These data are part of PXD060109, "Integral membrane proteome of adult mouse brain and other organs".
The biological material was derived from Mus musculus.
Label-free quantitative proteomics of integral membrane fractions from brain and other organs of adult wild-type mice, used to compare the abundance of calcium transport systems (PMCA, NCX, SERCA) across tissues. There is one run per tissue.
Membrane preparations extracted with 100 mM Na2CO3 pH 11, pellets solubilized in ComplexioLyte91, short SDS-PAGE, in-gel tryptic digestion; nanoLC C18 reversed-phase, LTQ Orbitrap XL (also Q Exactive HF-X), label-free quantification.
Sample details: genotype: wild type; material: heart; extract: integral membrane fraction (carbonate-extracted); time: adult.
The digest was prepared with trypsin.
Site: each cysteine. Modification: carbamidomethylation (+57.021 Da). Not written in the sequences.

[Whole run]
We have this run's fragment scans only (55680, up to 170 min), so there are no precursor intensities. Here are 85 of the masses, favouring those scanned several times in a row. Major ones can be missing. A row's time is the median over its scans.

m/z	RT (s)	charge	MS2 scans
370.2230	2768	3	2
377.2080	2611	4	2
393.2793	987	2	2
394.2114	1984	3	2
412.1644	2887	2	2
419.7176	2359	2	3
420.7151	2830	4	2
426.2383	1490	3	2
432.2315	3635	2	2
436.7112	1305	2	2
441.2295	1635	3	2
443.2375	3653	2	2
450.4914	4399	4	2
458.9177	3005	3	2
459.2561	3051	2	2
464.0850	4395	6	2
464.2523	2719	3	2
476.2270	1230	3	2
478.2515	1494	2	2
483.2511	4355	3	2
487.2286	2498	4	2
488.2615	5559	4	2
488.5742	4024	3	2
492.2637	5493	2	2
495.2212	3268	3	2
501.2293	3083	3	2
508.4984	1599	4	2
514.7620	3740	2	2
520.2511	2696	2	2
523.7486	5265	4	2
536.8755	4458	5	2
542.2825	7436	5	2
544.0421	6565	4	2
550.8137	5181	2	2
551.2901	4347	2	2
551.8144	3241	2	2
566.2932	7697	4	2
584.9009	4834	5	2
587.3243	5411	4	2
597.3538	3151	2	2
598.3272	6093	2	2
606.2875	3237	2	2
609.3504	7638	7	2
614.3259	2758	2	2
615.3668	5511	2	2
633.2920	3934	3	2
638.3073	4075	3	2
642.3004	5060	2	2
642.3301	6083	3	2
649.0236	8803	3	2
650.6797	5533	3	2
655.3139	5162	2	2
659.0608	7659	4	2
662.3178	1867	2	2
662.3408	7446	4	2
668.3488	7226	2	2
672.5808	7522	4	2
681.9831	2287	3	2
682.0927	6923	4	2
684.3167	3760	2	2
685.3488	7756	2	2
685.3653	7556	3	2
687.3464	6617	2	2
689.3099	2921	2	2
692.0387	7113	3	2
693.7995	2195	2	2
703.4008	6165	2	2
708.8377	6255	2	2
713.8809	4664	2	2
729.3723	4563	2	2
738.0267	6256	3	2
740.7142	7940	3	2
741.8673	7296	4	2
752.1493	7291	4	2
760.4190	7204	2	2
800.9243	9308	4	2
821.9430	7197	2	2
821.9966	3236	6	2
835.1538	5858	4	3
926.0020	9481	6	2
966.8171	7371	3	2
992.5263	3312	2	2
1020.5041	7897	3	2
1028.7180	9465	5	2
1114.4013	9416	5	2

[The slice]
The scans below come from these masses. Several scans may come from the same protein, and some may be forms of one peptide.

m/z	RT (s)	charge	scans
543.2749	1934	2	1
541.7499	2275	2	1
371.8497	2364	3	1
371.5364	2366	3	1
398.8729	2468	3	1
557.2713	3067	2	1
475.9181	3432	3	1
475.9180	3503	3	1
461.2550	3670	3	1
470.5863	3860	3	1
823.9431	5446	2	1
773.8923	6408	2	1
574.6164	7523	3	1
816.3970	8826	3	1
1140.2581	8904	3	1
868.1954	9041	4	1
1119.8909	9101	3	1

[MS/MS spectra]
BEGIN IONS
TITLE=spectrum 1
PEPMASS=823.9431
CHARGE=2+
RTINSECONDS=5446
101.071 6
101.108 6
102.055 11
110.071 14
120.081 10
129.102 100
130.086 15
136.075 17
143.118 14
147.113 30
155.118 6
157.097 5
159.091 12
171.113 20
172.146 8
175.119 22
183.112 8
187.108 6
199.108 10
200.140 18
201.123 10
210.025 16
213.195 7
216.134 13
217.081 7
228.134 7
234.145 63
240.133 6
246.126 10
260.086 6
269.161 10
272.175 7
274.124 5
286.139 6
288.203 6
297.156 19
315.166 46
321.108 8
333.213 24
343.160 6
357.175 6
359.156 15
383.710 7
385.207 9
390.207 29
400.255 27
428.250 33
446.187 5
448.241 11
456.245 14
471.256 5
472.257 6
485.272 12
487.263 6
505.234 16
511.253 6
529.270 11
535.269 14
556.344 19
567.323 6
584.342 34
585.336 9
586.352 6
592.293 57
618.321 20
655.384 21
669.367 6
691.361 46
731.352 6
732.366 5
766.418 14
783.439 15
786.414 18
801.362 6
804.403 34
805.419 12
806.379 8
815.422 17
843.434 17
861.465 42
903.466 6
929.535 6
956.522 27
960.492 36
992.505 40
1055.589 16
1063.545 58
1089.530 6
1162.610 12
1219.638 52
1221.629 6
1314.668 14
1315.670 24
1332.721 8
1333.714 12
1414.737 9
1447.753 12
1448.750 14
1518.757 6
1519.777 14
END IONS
Fragment ions:
147.113	y1 +K
234.145	y2 +S
333.213	y3 +V
448.241	y4 +D
535.269	y5 +S
592.293	y6 +G
691.361	y7 +V
861.465	y9 +GI
992.505	y10 +M
1063.545	y11 +A
1162.610	y12 +V
1219.638	y13 +G
1332.721	y14 +I
1447.753	y15 +D
200.140	b2 +KA
315.166	b3 +D
428.250	b4 +I
485.272	b5 +G
584.342	b6 +V
655.384	b7 +A
786.414	b8 +M
843.434	b9 +G
956.522	b10 +I
1055.589	b11 +V
1314.668	b14 +GSD
129.102	y1-18
130.086	y1-17
216.134	y2-18
183.112	b2-17
297.156	b3-18
101.108	a1
172.146	a2
400.255	a4
556.344	a6
815.422	parent-17^2
143.118	internal IG-28
157.097	internal GV
171.113	internal IG
187.108	internal VS
228.134	internal GVA
260.086	internal GSD
286.139	internal DIG
357.175	internal ADIG
359.156	internal VGSD
385.207	internal DIGV
1333.714	y14 M+1
1448.750	y15 M+1
Peptide call: KADIGVAMGIVGSDVSK
Confidence: firm, 99%
Source protein: Sodium/potassium-transporting ATPase subunit alpha-1 (Atp1a1, Q8VDN2)

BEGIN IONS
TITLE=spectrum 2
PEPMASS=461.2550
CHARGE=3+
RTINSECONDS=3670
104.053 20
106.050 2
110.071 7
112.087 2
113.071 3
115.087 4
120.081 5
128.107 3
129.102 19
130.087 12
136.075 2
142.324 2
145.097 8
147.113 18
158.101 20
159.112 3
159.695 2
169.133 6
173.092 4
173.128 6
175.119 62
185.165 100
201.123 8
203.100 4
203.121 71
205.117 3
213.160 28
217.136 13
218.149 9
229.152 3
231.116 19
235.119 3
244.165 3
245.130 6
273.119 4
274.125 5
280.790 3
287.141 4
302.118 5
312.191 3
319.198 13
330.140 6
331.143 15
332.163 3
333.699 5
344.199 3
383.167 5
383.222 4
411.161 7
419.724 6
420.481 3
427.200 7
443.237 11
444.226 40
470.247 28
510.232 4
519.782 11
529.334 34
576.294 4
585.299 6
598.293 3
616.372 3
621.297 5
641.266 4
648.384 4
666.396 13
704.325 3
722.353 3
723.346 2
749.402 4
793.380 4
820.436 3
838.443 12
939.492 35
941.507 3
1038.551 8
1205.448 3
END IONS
Fragment ions:
147.113	y1 +K
218.149	y2 +A
319.198	y3 +T
529.334	y5 +PI
666.396	y6 +H
333.699	y6^2
838.443	y8 +GD
419.724	y8^2
939.492	y9 +T
470.247	y9^2
1038.551	y10 +V
519.782	y10^2
585.299	y11^2 +M
213.160	b2 +VI
344.199	b3 +M
129.102	y1-18
130.087	y1-17
201.123	y2-17
648.384	y6-18
820.436	y8-18
576.294	y11-18^2
185.165	a2
145.097	internal TA-28
173.092	internal TA
203.121	internal MV-28
217.136	internal IM-28
231.116	internal MV
235.119	internal HP
245.130	internal IM
312.191	internal PIT
332.163	internal MVT
411.161	internal TGDH
104.053	immonium M
110.071	immonium H
Peptide call: VIMVTGDHPITAK
Confidence: firm, 99%
Source protein: Sodium/potassium-transporting ATPase subunit alpha-1 (Atp1a1, Q8VDN2) (or a close relative)

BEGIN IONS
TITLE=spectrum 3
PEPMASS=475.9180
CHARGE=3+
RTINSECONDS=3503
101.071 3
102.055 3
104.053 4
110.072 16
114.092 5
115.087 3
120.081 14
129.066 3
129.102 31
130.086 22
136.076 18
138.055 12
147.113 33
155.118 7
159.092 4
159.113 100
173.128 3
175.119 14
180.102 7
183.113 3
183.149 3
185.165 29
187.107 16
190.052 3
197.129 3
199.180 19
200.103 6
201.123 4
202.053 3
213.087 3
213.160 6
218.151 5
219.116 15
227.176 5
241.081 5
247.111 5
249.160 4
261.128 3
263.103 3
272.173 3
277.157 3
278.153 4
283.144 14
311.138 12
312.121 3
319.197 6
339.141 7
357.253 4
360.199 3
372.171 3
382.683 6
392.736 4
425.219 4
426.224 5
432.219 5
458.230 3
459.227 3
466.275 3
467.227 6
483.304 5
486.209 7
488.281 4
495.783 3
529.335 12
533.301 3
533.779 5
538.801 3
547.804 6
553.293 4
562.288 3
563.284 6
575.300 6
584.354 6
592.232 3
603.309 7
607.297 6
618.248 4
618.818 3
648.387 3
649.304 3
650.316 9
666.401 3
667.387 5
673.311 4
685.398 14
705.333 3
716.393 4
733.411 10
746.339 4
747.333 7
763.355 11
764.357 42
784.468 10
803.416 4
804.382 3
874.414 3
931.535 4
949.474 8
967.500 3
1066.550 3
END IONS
Against scan 2, the neutral mass is about 43.99 Da heavier. Recurring here: that scan's b2, y1, y2, y3, y5 and y6. Shifted by that mass, divided by the ion's charge: that scan's y11^2 to 607.297.
Fragment ions:
147.113	y1 +K
218.151	y2 +A
319.197	y3 +T
529.335	y5 +PI
666.401	y6 +H
967.500	y9 +T[Formyl]GD
1066.550	y10 +V
533.779	y10^2
607.297	y11^2 +M[Oxidation]
213.160	b2 +VI
360.199	b3 +M[Oxidation]
129.102	y1-18
130.086	y1-17
201.123	y2-17
648.387	y6-18
949.474	y9-18
575.300	y11-64^2
185.165	a2
104.053	immonium M
110.072	immonium H
Peptide call: VIM[Oxidation]VT[Formyl]GDHPITAK
Confidence: good, 85%
Lower-ranked matches: none of these - speculative, 15%
Source protein: Sodium/potassium-transporting ATPase subunit alpha-1 (Atp1a1, Q8VDN2) (or a close relative)

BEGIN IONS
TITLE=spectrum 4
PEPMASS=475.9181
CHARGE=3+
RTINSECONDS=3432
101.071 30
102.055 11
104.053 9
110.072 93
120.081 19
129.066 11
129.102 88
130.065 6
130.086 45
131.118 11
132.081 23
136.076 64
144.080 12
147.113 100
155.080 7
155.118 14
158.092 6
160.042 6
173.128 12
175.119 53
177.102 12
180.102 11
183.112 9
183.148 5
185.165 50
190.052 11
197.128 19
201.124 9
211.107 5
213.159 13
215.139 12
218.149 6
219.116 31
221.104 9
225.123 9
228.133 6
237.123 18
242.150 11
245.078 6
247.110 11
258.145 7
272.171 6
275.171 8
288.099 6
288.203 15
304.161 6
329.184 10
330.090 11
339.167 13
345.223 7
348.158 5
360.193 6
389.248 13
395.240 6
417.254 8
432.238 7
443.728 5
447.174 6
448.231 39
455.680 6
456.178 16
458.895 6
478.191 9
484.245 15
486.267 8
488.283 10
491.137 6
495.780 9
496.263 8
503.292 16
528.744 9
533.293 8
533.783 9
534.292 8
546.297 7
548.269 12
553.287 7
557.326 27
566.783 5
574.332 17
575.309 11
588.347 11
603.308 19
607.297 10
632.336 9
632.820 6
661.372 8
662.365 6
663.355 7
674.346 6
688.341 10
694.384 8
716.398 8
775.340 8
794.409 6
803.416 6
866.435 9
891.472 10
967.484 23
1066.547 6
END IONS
Same precursor as scan 3. A modification may sit on another residue here, which would move the fragments between the two sites. Shared peaks include that scan's b2, b3, y1, y2, y9, y10, y10^2 and y11^2.
Fragment ions:
147.113	y1 +K
218.149	y2 +A
557.326	y5 +PIT[Formyl]
694.384	y6 +H
866.435	y8 +GD
967.484	y9 +T
484.245	y9^2
1066.547	y10 +V
533.783	y10^2
607.297	y11^2 +M[Oxidation]
213.159	b2 +VI
360.193	b3 +M[Oxidation]
129.102	y1-18
130.086	y1-17
201.124	y2-17
329.184	y3-18
185.165	a2
258.145	internal VTG
348.158	internal M[Oxidation]VT
104.053	immonium M
110.072	immonium H
Peptide call: VIM[Oxidation]VTGDHPIT[Formyl]AK
Confidence: good, 85%
Lower-ranked matches: none of these - speculative, 15%
Source protein: Sodium/potassium-transporting ATPase subunit alpha-1 (Atp1a1, Q8VDN2) (or a close relative)

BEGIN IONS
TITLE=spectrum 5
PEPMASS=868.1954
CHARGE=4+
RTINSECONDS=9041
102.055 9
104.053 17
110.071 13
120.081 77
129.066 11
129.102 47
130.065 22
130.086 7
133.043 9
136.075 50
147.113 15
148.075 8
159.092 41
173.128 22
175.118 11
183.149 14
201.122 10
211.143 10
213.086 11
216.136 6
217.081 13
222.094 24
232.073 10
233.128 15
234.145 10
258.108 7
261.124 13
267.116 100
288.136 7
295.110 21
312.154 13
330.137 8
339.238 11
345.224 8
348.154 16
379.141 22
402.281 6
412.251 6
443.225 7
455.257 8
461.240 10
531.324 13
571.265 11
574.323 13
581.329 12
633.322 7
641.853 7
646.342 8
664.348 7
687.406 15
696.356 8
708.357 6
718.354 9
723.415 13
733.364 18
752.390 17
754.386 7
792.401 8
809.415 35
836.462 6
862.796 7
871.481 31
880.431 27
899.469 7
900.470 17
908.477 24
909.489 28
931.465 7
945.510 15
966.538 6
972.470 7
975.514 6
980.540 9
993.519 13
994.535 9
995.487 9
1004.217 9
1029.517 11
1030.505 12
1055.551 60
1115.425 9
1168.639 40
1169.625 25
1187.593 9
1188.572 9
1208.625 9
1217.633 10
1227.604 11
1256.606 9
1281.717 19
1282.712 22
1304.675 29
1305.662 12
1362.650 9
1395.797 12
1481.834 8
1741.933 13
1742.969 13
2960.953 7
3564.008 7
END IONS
Fragment ions:
147.113	y1 +K
402.281	y3 +VR
531.324	y4 +E
646.342	y5 +D
809.415	y6 +Y
908.477	y7 +V
1055.551	y8 +F
1168.639	y9 +I
1281.717	y10 +L
1481.834	y12 +SL
1741.933	y14 +PY
871.481	y14^2
581.329	y14^3
980.540	y16^2 +AF
880.431	y20^3
295.110	b2 +MY
129.102	y1-18
130.086	y1-17
267.116	a2
173.128	internal SL-28
183.149	internal PL-28
201.122	internal SL
211.143	internal PL
232.073	internal CA
233.128	internal YP-28
261.124	internal YP
288.136	internal TW
339.238	internal PLK
348.154	internal PYS
379.141	internal FCA
461.240	internal PYSL
571.265	internal PTWW
574.323	internal PYSLL
687.406	internal PYSLLI
723.415	internal PLKPTW
102.055	immonium E
104.053	immonium M
120.081	immonium F
133.043	immonium C(cam)
136.075	immonium Y
159.092	immonium W
1282.712	y10 M+1
Peptide call: MYPLKPTWWFCAFPYSLLIFVYDEVRK
Confidence: firm, 99%
Source protein: Sodium/potassium-transporting ATPase subunit alpha-1 (Atp1a1, Q8VDN2)

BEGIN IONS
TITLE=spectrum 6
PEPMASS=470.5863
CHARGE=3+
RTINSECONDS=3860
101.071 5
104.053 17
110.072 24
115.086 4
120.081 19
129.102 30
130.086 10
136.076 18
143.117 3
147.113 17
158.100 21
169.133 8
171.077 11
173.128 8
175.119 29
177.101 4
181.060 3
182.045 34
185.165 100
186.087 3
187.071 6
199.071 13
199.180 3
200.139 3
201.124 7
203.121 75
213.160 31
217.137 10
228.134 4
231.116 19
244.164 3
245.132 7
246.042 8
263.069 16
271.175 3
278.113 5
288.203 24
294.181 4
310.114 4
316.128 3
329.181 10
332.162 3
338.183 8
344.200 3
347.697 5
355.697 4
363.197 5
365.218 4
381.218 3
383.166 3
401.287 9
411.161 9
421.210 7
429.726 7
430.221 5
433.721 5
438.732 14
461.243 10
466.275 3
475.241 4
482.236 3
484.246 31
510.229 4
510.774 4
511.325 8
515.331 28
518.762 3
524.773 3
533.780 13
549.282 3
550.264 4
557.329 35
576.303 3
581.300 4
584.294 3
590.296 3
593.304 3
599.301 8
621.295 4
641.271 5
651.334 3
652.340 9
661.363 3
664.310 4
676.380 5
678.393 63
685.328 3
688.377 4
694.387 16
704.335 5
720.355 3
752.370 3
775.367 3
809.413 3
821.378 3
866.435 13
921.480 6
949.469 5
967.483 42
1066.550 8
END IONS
Compared with scan 3, this peptide measures about 16.00 Da lighter. Recurring here: that scan's b2, y1, y9, y10 and y10^2. Moved by the same mass, divided by the ion's charge: scan 3's b3 to 344.200, y11^2 to 599.301.
Fragment ions:
147.113	y1 +K
557.329	y5
694.387	y6 +H
347.697	y6^2
809.413	y7 +D
866.435	y8 +G
433.721	y8^2
967.483	y9 +T
484.246	y9^2
1066.550	y10 +V
533.780	y10^2
599.301	y11^2 +M
213.160	b2 +VI
344.200	b3 +M
129.102	y1-18
130.086	y1-17
200.139	y2-18
201.124	y2-17
329.181	y3-18
676.380	y6-18
949.469	y9-18
475.241	y9-18^2
524.773	y10-18^2
590.296	y11-18^2
185.165	a2
310.114	internal GDH
332.162	internal MVT
411.161	internal TGDH
104.053	immonium M
110.072	immonium H
Peptide call: VIMVTGDHPIT[Formyl]AK
Confidence: good, 90%
Source protein: Sodium/potassium-transporting ATPase subunit alpha-1 (Atp1a1, Q8VDN2) (or a close relative)

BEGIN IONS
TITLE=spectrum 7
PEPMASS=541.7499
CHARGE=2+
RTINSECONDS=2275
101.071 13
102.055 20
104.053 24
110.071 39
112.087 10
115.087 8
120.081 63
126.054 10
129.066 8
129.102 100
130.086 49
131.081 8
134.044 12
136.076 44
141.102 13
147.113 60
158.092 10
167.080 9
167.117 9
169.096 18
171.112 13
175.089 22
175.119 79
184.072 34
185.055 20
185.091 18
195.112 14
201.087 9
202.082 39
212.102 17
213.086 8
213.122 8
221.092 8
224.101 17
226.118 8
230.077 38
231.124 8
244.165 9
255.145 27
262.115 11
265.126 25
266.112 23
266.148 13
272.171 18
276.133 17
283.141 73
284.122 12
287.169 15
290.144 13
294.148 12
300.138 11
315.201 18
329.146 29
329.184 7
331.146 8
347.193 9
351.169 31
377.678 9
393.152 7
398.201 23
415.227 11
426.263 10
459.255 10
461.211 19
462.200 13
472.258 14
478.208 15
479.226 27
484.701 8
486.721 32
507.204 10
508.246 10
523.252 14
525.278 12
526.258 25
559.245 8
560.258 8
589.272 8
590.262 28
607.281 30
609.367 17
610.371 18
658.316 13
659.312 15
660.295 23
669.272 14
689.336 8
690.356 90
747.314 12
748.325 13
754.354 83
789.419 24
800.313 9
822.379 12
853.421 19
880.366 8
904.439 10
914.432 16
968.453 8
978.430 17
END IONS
Fragment ions:
147.113	y1 +K
294.148	y2 +M[Oxidation]
351.169	y3 +G
479.226	y4 +Q
607.281	y5 +Q
754.354	y6 +F
377.678	y6^2
853.421	y7 +V
968.453	y8 +S[Formyl]
230.077	b2 +NS[Formyl]
329.146	b3 +V
129.102	y1-18
130.086	y1-17
287.169	y3-64
415.227	y4-64
462.200	y4-17
590.262	y5-17
690.356	y6-64
789.419	y7-64
202.082	a2
461.211	internal FQQG
101.071	immonium Q
104.053	immonium M
120.081	immonium F
Peptide call: NS[Formyl]VFQQGM[Oxidation]K
Confidence: tentative, 45%
Lower-ranked matches: [Formyl]-NSVFQQGM[Oxidation]K - tentative, 40%; none of these - speculative, 15%
The peaks do not settle the modification site.
Source protein: Sodium/potassium-transporting ATPase subunit alpha-1 (Atp1a1, Q8VDN2) (or a close relative)

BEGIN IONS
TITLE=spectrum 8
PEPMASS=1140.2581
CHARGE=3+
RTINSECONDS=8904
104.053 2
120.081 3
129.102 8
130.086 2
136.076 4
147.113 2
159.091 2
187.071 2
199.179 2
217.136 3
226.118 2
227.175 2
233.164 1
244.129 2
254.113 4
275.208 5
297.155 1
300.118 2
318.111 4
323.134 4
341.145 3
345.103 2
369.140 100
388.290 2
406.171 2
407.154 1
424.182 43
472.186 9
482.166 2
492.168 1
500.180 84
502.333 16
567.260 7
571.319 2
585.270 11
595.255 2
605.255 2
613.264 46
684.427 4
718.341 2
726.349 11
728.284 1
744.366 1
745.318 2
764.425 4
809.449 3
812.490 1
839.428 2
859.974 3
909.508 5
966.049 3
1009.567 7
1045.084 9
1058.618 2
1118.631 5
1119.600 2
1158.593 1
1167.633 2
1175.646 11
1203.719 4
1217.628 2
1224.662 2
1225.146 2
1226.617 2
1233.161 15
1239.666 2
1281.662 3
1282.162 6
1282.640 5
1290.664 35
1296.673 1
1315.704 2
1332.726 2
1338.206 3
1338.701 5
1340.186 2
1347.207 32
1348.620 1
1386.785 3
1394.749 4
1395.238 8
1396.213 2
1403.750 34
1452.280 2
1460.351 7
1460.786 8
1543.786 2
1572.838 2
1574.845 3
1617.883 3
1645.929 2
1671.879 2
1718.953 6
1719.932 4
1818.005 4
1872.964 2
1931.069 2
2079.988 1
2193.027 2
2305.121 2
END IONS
Fragment ions:
147.113	y1 +K
275.208	y2 +K
388.290	y3 +L
502.333	y4 +N
764.425	y6 +FD
1203.719	y10
1617.883	y14
809.449	y14^2
1718.953	y15 +T
859.974	y15^2
1818.005	y16 +V
909.508	y16^2
966.049	y17^2 +I
1009.567	y18^2 +S
1045.084	y19^2 +A
1175.646	y21^2 +NF
1233.161	y22^2 +D
1290.664	y23^2 +D
1347.207	y24^2 +L
1403.750	y25^2 +L
254.113	b3 +[Gln->pyro-Glu]-QAA
369.140	b4 +D
500.180	b5 +M
613.264	b6 +I
726.349	b7 +L
839.428	b8 +L
129.102	y1-18
130.086	y1-17
1281.662	y23-18^2
1282.162	y23-17^2
1338.206	y24-18^2
1338.701	y24-17^2
1394.749	y25-18^2
1395.238	y25-17^2
482.166	b5-18
595.255	b6-18
226.118	a3
341.145	a4
472.186	a5
585.270	a6
187.071	internal AD
199.179	internal IL-28
227.175	internal IL
318.111	internal ADM
345.103	internal DDN
492.168	internal DDNF
104.053	immonium M
120.081	immonium F
Peptide call: [Gln->pyro-Glu]-QAADMILLDDNFASIVTGVEEGRLIFDNLKK
Confidence: firm, 99%
Source protein: Sodium/potassium-transporting ATPase subunit alpha-1 (Atp1a1, Q8VDN2) (or a close relative)

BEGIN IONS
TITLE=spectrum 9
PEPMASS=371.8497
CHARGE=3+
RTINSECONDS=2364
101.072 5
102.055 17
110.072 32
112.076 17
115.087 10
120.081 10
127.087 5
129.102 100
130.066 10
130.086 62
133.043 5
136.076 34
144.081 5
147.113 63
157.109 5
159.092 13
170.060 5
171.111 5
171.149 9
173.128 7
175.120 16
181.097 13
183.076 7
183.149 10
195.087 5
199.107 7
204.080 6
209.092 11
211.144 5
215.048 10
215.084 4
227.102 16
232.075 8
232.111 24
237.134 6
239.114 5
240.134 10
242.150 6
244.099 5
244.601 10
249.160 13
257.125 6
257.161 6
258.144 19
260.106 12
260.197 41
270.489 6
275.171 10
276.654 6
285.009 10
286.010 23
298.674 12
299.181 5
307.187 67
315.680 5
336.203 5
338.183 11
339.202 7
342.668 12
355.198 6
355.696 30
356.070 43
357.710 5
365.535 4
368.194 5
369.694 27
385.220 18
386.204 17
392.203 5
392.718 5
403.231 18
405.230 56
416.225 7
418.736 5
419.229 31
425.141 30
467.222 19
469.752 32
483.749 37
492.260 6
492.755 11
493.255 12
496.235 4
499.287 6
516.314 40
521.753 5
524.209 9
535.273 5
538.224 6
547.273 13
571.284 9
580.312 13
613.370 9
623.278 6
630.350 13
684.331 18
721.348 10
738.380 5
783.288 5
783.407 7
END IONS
Fragment ions:
147.113	y1 +K
260.197	y2 +L
547.273	y5 +GS[Formyl]D
684.331	y6 +H
342.668	y6^2
783.407	y7 +V
392.203	y7^2
521.753	y9^2 +CV
232.075	b2 +AC
129.102	y1-18
130.086	y1-17
204.080	a2
110.072	immonium H
133.043	immonium C(cam)
Peptide call: ACVVHGS[Formyl]DLK
Confidence: good, 85%
Lower-ranked matches: none of these - speculative, 15%
Source protein: Sodium/potassium-transporting ATPase subunit alpha-1 (Atp1a1, Q8VDN2) (or a close relative)

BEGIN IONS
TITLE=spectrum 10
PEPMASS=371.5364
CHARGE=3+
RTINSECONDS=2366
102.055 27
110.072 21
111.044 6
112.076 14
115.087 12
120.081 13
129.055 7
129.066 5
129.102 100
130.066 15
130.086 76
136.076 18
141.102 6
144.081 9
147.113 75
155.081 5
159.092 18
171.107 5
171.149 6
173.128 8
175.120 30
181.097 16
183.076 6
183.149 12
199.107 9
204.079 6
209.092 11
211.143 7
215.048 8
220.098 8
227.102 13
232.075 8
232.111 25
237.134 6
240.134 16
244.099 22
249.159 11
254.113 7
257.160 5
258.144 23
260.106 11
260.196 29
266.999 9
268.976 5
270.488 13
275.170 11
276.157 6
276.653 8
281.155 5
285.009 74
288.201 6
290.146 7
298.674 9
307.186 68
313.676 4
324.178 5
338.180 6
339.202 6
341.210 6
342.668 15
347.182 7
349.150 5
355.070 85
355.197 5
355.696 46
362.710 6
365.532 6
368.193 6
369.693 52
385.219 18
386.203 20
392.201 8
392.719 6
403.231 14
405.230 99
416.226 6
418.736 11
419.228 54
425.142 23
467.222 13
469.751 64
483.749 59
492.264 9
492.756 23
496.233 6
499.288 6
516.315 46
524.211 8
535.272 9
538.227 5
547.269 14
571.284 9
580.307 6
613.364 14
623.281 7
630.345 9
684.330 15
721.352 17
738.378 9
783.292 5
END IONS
Fragment ions:
147.113	y1 +K
276.157	y2 +E
281.155	y4^2 +WV
338.180	y6^2 +GG
341.210	b2 +[Formyl]-RR
171.107	b2^2
276.653	b5^2 +PGG
738.378	b6 +W
369.693	b6^2
419.228	b7^2 +V
483.749	b8^2 +E
129.102	y1-18
130.086	y1-17
258.144	y2-18
130.066	y2-17^2
324.178	b2-17
535.272	b5-17
721.352	b6-17
365.532	parent-18^3
102.055	immonium E
159.092	immonium W
Peptide call: [Formyl]-RRPGGWVEK
Confidence: good, 85%
Lower-ranked matches: none of these - speculative, 15%
Source protein: Sodium/potassium-transporting ATPase subunit alpha-1 (Atp1a1, Q8VDN2)

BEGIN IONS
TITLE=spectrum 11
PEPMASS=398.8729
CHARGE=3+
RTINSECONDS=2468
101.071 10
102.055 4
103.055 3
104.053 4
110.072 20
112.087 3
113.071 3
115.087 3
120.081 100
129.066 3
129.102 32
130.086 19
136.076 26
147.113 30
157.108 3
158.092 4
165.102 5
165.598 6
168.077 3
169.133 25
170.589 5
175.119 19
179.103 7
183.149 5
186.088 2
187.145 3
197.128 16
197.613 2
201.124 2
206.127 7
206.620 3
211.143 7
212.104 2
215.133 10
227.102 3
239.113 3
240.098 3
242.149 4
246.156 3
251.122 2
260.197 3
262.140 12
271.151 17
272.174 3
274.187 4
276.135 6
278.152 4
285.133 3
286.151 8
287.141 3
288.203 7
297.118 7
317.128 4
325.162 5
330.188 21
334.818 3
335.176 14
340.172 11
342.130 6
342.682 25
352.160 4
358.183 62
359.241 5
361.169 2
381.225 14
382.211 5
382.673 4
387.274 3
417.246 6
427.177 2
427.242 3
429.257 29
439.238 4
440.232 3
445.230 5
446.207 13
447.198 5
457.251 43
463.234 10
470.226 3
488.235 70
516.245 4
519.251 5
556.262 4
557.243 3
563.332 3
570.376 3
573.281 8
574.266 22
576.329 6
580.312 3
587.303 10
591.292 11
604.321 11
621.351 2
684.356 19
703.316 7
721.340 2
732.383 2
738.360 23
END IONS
Fragment ions:
147.113	y1 +K
278.152	y2 +M
335.176	y3 +G
463.234	y4 +Q
591.292	y5 +Q
738.360	y6 +F
271.151	b2 +RN
358.183	b3 +S
457.251	b4 +V
604.321	b5 +F
732.383	b6 +Q
129.102	y1-18
130.086	y1-17
446.207	y4-17
574.266	y5-17
721.340	y6-17
361.169	y6-17^2
340.172	b3-18
170.589	b3-18^2
439.238	b4-18
516.245	b9-17^2
330.188	a3
429.257	a4
576.329	a5
158.092	internal QG-28
186.088	internal QG
276.135	internal FQ
317.128	internal QGM
101.071	immonium Q
104.053	immonium M
112.087	immonium R-17
120.081	immonium F
Peptide call: RNSVFQQGMK
Confidence: firm, 99%
Source protein: Sodium/potassium-transporting ATPase subunit alpha-1 (Atp1a1, Q8VDN2) (or a close relative)

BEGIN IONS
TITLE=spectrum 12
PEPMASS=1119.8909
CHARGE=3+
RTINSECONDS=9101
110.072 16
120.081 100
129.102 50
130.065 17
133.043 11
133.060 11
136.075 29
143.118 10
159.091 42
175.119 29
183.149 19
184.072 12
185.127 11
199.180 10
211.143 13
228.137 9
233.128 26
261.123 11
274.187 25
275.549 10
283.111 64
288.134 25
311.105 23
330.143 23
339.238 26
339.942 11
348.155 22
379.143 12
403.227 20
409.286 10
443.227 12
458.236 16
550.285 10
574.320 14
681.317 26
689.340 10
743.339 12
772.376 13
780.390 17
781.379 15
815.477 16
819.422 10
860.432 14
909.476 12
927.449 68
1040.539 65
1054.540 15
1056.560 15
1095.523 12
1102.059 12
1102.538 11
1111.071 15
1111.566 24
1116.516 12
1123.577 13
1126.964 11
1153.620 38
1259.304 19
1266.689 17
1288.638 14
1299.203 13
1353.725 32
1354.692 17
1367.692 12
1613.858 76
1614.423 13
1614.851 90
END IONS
Fragment ions:
175.119	y1 +R
274.187	y2 +V
403.227	y3 +E
681.317	y5 +YD
780.390	y6 +V
927.449	y7 +F
1040.539	y8 +I
1153.620	y9 +L
1266.689	y10 +L
1353.725	y11 +S
1613.858	y13 +PY
311.105	b2 +M[Oxidation]Y
283.111	a2
183.149	internal PL-28
211.143	internal PL
233.128	internal YP-28
261.123	internal YP
288.134	internal TW
330.143	internal PYS-18
339.238	internal PLK
348.155	internal PYS
379.143	internal FCA
574.320	internal PYSLL
120.081	immonium F
133.043	immonium C(cam)
136.075	immonium Y
159.091	immonium W
1614.851	y13 M+1
Peptide call: M[Oxidation]YPLKPTWWFCAFPYSLLIFVYDEVR
Confidence: good, 90%
Source protein: Sodium/potassium-transporting ATPase subunit alpha-1 (Atp1a1, Q8VDN2)

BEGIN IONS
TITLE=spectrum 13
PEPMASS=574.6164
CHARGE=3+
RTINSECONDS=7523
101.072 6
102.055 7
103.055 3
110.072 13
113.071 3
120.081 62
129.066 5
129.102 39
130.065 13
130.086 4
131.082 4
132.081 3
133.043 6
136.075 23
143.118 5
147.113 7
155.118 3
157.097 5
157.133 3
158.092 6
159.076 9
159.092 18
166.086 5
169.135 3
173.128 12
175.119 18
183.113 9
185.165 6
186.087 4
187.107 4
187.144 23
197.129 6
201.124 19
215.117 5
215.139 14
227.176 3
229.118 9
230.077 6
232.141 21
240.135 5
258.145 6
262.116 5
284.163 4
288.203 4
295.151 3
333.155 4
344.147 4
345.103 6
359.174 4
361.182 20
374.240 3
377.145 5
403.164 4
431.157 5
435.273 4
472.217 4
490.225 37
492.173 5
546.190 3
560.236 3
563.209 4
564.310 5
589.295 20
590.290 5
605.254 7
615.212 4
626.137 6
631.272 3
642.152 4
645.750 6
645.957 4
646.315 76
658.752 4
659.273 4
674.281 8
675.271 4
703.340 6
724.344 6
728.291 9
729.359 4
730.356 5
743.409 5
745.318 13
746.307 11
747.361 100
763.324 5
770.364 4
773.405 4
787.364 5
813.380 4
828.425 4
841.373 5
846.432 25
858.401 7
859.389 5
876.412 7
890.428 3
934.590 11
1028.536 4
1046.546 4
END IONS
Fragment ions:
175.119	y1 +R
232.141	y2 +G
361.182	y3 +E
490.225	y4 +E
589.295	y5 +V
295.151	y5^2
646.315	y6 +G
747.361	y7 +T
846.432	y8 +V
1046.546	y10 +SI
229.118	b2 +LD
344.147	b3 +D
605.254	b5 +NF
763.324	b7 +AS
876.412	b8 +I
158.092	y1-17
215.117	y2-17
472.217	y4-18
729.359	y7-18
828.425	y8-18
1028.536	y10-18
659.273	b6-17
745.318	b7-18
746.307	b7-17
858.401	b8-18
859.389	b8-17
201.124	a2
129.102	internal GV-28
131.082	internal AS-28
157.097	internal GV
159.076	internal AS
230.077	internal DN
240.135	internal VTG-18
258.145	internal VTG
262.116	internal NF
333.155	internal NFA
345.103	internal DDN
377.145	internal DNF
492.173	internal DDNF
102.055	immonium E
120.081	immonium F
Peptide call: LDDNFASIVTGVEEGR
Confidence: firm, 99%
Source protein: Sodium/potassium-transporting ATPase subunit alpha-1 (Atp1a1, Q8VDN2) (or a close relative)

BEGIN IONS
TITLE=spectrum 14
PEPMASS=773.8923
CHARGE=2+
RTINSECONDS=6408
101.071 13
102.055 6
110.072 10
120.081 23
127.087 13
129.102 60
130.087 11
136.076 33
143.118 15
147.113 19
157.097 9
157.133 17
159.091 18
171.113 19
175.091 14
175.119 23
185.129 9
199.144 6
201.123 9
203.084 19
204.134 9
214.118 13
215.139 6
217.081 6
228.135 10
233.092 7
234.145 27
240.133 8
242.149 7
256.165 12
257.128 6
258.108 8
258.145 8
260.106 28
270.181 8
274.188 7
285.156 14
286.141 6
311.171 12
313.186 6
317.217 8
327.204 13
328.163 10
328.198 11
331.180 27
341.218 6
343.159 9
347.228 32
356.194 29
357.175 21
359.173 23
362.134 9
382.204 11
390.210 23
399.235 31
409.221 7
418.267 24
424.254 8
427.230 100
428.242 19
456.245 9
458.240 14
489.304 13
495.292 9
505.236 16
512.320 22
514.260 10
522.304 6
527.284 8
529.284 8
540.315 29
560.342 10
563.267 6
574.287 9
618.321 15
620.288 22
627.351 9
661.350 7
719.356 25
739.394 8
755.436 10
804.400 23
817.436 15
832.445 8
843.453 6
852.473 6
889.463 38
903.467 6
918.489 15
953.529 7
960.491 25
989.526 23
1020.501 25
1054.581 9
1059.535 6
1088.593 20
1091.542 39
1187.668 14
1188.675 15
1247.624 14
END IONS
Fragment ions:
147.113	y1 +K
234.145	y2 +S
563.267	y5 +S[Formyl]DV
620.288	y6 +G
719.356	y7 +V
832.445	y8 +I
889.463	y9 +G
1020.501	y10 +M
1091.542	y11 +A
1247.624	y13 +GV
357.175	b4
456.245	b5 +V
527.284	b6 +A
129.102	y1-18
130.087	y1-17
Peptide call: ADIGVAMGIVGS[Formyl]DVSK
Confidence: fair, 80%
Lower-ranked matches: none of these - speculative, 20%
Source protein: Sodium/potassium-transporting ATPase subunit alpha-1 (Atp1a1, Q8VDN2), if the peptide is right

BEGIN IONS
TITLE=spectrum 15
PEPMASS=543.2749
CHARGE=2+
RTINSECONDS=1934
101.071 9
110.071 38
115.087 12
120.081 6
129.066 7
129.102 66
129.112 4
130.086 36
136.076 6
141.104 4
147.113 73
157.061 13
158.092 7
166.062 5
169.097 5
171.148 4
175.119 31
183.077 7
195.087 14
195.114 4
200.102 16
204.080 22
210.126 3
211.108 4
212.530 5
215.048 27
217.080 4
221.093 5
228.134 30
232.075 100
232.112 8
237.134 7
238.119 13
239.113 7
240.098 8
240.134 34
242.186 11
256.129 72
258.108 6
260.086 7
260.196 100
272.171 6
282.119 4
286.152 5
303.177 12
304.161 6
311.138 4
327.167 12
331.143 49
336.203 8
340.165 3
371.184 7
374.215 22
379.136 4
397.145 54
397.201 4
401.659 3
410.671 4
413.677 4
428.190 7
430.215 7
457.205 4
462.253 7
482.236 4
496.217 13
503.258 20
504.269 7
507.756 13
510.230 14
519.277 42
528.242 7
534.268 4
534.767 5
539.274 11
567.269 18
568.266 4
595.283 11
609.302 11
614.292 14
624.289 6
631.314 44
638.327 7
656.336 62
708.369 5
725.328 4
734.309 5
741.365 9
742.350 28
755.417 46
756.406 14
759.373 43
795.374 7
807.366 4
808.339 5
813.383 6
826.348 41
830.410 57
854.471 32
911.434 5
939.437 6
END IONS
Compared with scan 9, this peptide measures about 27.99 Da lighter. Shared peaks include that scan's b2, y1 and y2. Moved by the same mass, divided by the ion's charge: that scan's y5 to 519.277, y6 to 656.336, y9^2 to 507.756.
Fragment ions:
147.113	y1 +K
260.196	y2 +L
462.253	y4 +SD
519.277	y5 +G
656.336	y6 +H
854.471	y8 +VV
507.756	y9^2 +C
232.075	b2 +AC
331.143	b3 +V
430.215	b4 +V
567.269	b5 +H
624.289	b6 +G
826.348	b8 +SD
413.677	b8^2
939.437	b9 +L
129.102	y1-18
130.086	y1-17
242.186	y2-18
638.327	y6-18
808.339	b8-18
204.080	a2
539.274	a5
911.434	a9
534.268	parent-18^2
195.087	internal HG
237.134	internal VH
260.086	internal GSD
282.119	internal HGS
336.203	internal VVH
397.145	internal HGSD
110.071	immonium H
534.767	parent-18^2 M+1
Peptide call: ACVVHGSDLK
Confidence: firm, 99%
Source protein: Sodium/potassium-transporting ATPase subunit alpha-1 (Atp1a1, Q8VDN2) (or a close relative)

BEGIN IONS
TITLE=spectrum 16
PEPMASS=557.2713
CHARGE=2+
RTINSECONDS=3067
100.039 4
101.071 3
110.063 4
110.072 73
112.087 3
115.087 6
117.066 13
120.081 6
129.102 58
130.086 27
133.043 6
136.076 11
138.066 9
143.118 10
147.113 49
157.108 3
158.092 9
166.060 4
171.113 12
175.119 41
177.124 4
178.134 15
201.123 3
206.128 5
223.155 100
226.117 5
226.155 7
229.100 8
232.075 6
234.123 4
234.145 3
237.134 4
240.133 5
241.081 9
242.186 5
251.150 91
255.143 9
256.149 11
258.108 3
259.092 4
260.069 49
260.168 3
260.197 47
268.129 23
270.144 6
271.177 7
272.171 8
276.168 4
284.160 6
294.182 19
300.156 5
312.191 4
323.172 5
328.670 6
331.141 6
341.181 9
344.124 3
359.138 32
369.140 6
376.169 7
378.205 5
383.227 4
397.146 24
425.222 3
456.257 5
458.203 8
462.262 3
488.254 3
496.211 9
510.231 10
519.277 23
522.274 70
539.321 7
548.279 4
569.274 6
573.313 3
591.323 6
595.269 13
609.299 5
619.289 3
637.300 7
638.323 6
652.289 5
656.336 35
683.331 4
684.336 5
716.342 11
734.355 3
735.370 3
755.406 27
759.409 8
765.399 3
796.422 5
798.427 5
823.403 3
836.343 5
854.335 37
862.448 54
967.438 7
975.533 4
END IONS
Compared with scan 15, the neutral mass is about 27.99 Da heavier. Recurring here: that scan's y1, y2, y4, y5 and y6. Moved by the same mass: scan 15's b2 to 260.069, b3 to 359.138, b4 to 458.203, b5 to 595.269, b6 to 652.289.
Fragment ions:
147.113	y1 +K
260.197	y2 +L
462.262	y4 +SD
519.277	y5 +G
656.336	y6 +H
328.670	y6^2
755.406	y7 +V
378.205	y7^2
100.039	b1 +[Formyl]-A
260.069	b2 +C
359.138	b3 +V
458.203	b4 +V
595.269	b5 +H
652.289	b6 +G
854.335	b8 +SD
967.438	b9 +L
129.102	y1-18
130.086	y1-17
242.186	y2-18
638.323	y6-18
836.343	b8-18
232.075	a2
331.141	a3
397.146	internal HGSD
110.072	immonium H
133.043	immonium C(cam)
Peptide call: [Formyl]-ACVVHGSDLK
Confidence: good, 90%
Source protein: Sodium/potassium-transporting ATPase subunit alpha-1 (Atp1a1, Q8VDN2) (or a close relative)

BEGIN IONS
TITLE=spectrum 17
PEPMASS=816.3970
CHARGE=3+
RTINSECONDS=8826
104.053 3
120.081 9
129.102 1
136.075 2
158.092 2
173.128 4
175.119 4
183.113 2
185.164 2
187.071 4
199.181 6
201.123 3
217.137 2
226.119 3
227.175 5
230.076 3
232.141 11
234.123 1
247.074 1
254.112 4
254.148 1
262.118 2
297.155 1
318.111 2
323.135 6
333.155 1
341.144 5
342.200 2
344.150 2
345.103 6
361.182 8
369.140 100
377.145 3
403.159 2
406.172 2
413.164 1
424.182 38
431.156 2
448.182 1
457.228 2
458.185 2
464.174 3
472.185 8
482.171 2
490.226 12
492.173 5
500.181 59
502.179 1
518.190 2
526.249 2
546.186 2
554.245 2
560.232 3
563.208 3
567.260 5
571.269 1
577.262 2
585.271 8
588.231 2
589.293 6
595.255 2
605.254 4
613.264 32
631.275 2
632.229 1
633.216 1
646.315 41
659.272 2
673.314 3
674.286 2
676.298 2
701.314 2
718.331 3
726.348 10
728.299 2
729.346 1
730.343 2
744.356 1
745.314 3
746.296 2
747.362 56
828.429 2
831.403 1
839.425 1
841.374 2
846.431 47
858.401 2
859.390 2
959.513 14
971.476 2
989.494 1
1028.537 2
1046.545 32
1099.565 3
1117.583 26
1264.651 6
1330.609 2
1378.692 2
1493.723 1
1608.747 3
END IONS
Compared with scan 8, the neutral mass is about 971.58 Da lighter. The peaks in common include scan 8's b3, b4, b5, b6, b7 and b8. Shifted by that mass: scan 8's y10 to 232.141 (y2 here), y14 to 646.315 (y6 here), y15 to 747.362 (y7 here), y16 to 846.431 (y8 here).
Fragment ions:
175.119	y1 +R
232.141	y2 +G
361.182	y3 +E
490.226	y4 +E
589.293	y5 +V
646.315	y6 +G
747.362	y7 +T
846.431	y8 +V
959.513	y9 +I
1046.545	y10 +S
1117.583	y11 +A
1264.651	y12 +F
1378.692	y13 +N
1493.723	y14 +D
1608.747	y15 +D
254.112	b3 +[Gln->pyro-Glu]-QAA
369.140	b4 +D
500.181	b5 +M
613.264	b6 +I
726.348	b7 +L
839.425	b8 +L
1330.609	b12
158.092	y1-17
729.346	y7-18
1028.537	y10-18
1099.565	y11-18
482.171	b5-18
595.255	b6-18
226.119	a3
341.144	a4
472.185	a5
585.271	a6
173.128	internal SI-28
183.113	internal SI-18
187.071	internal AD
199.181	internal IL-28
201.123	internal SI
227.175	internal IL
230.076	internal DN
234.123	internal NF-28
247.074	internal DM
262.118	internal NF
318.111	internal ADM
333.155	internal NFA
342.200	internal LLD
345.103	internal DDN
377.145	internal DNF
448.182	internal DNFA
457.228	internal LLDD
458.185	internal LDDN
492.173	internal DDNF
104.053	immonium M
120.081	immonium F
Peptide call: [Gln->pyro-Glu]-QAADMILLDDNFASIVTGVEEGR
Confidence: firm, 99%
Source protein: Sodium/potassium-transporting ATPase subunit alpha-1 (Atp1a1, Q8VDN2) (or a close relative)

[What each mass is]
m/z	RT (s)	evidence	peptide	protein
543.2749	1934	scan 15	ACVVHGSDLK	Atp1a1 (or a close relative)
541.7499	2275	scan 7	NS[Formyl]VFQQGM[Oxidation]K (site uncertain)	Atp1a1 (or a close relative)
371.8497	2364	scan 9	ACVVHGS[Formyl]DLK	Atp1a1 (or a close relative)
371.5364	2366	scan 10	[Formyl]-RRPGGWVEK	Atp1a1
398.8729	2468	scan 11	RNSVFQQGMK	Atp1a1 (or a close relative)
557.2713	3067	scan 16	[Formyl]-ACVVHGSDLK	Atp1a1 (or a close relative)
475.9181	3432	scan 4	VIM[Oxidation]VTGDHPIT[Formyl]AK	Atp1a1 (or a close relative)
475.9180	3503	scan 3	VIM[Oxidation]VT[Formyl]GDHPITAK	Atp1a1 (or a close relative)
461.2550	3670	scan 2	VIMVTGDHPITAK	Atp1a1 (or a close relative)
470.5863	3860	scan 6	VIMVTGDHPIT[Formyl]AK	Atp1a1 (or a close relative)
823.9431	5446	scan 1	KADIGVAMGIVGSDVSK	Atp1a1
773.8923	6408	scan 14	ADIGVAMGIVGS[Formyl]DVSK (uncertain)	Atp1a1, if the peptide is right
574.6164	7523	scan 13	LDDNFASIVTGVEEGR	Atp1a1 (or a close relative)
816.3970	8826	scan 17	[Gln->pyro-Glu]-QAADMILLDDNFASIVTGVEEGR	Atp1a1 (or a close relative)
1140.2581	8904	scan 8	[Gln->pyro-Glu]-QAADMILLDDNFASIVTGVEEGRLIFDNLKK	Atp1a1 (or a close relative)
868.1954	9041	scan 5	MYPLKPTWWFCAFPYSLLIFVYDEVRK	Atp1a1
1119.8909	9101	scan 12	M[Oxidation]YPLKPTWWFCAFPYSLLIFVYDEVR	Atp1a1

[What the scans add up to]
- Scans 1, 2, 3, 4, 5, 6, 7, 8, 9, 10, 11, 12, 13, 15, 16 and 17: 11 peptides of Sodium/potassium-transporting ATPase subunit alpha-1 (Atp1a1, Q8VDN2). These scans cover residues 613-625, 662-671, 727-774, 941-950, 980-1006 and 1011-1019 of its 1023 residues. 7 of the peptides could also come from a close relative. Scan 14 may belong here too.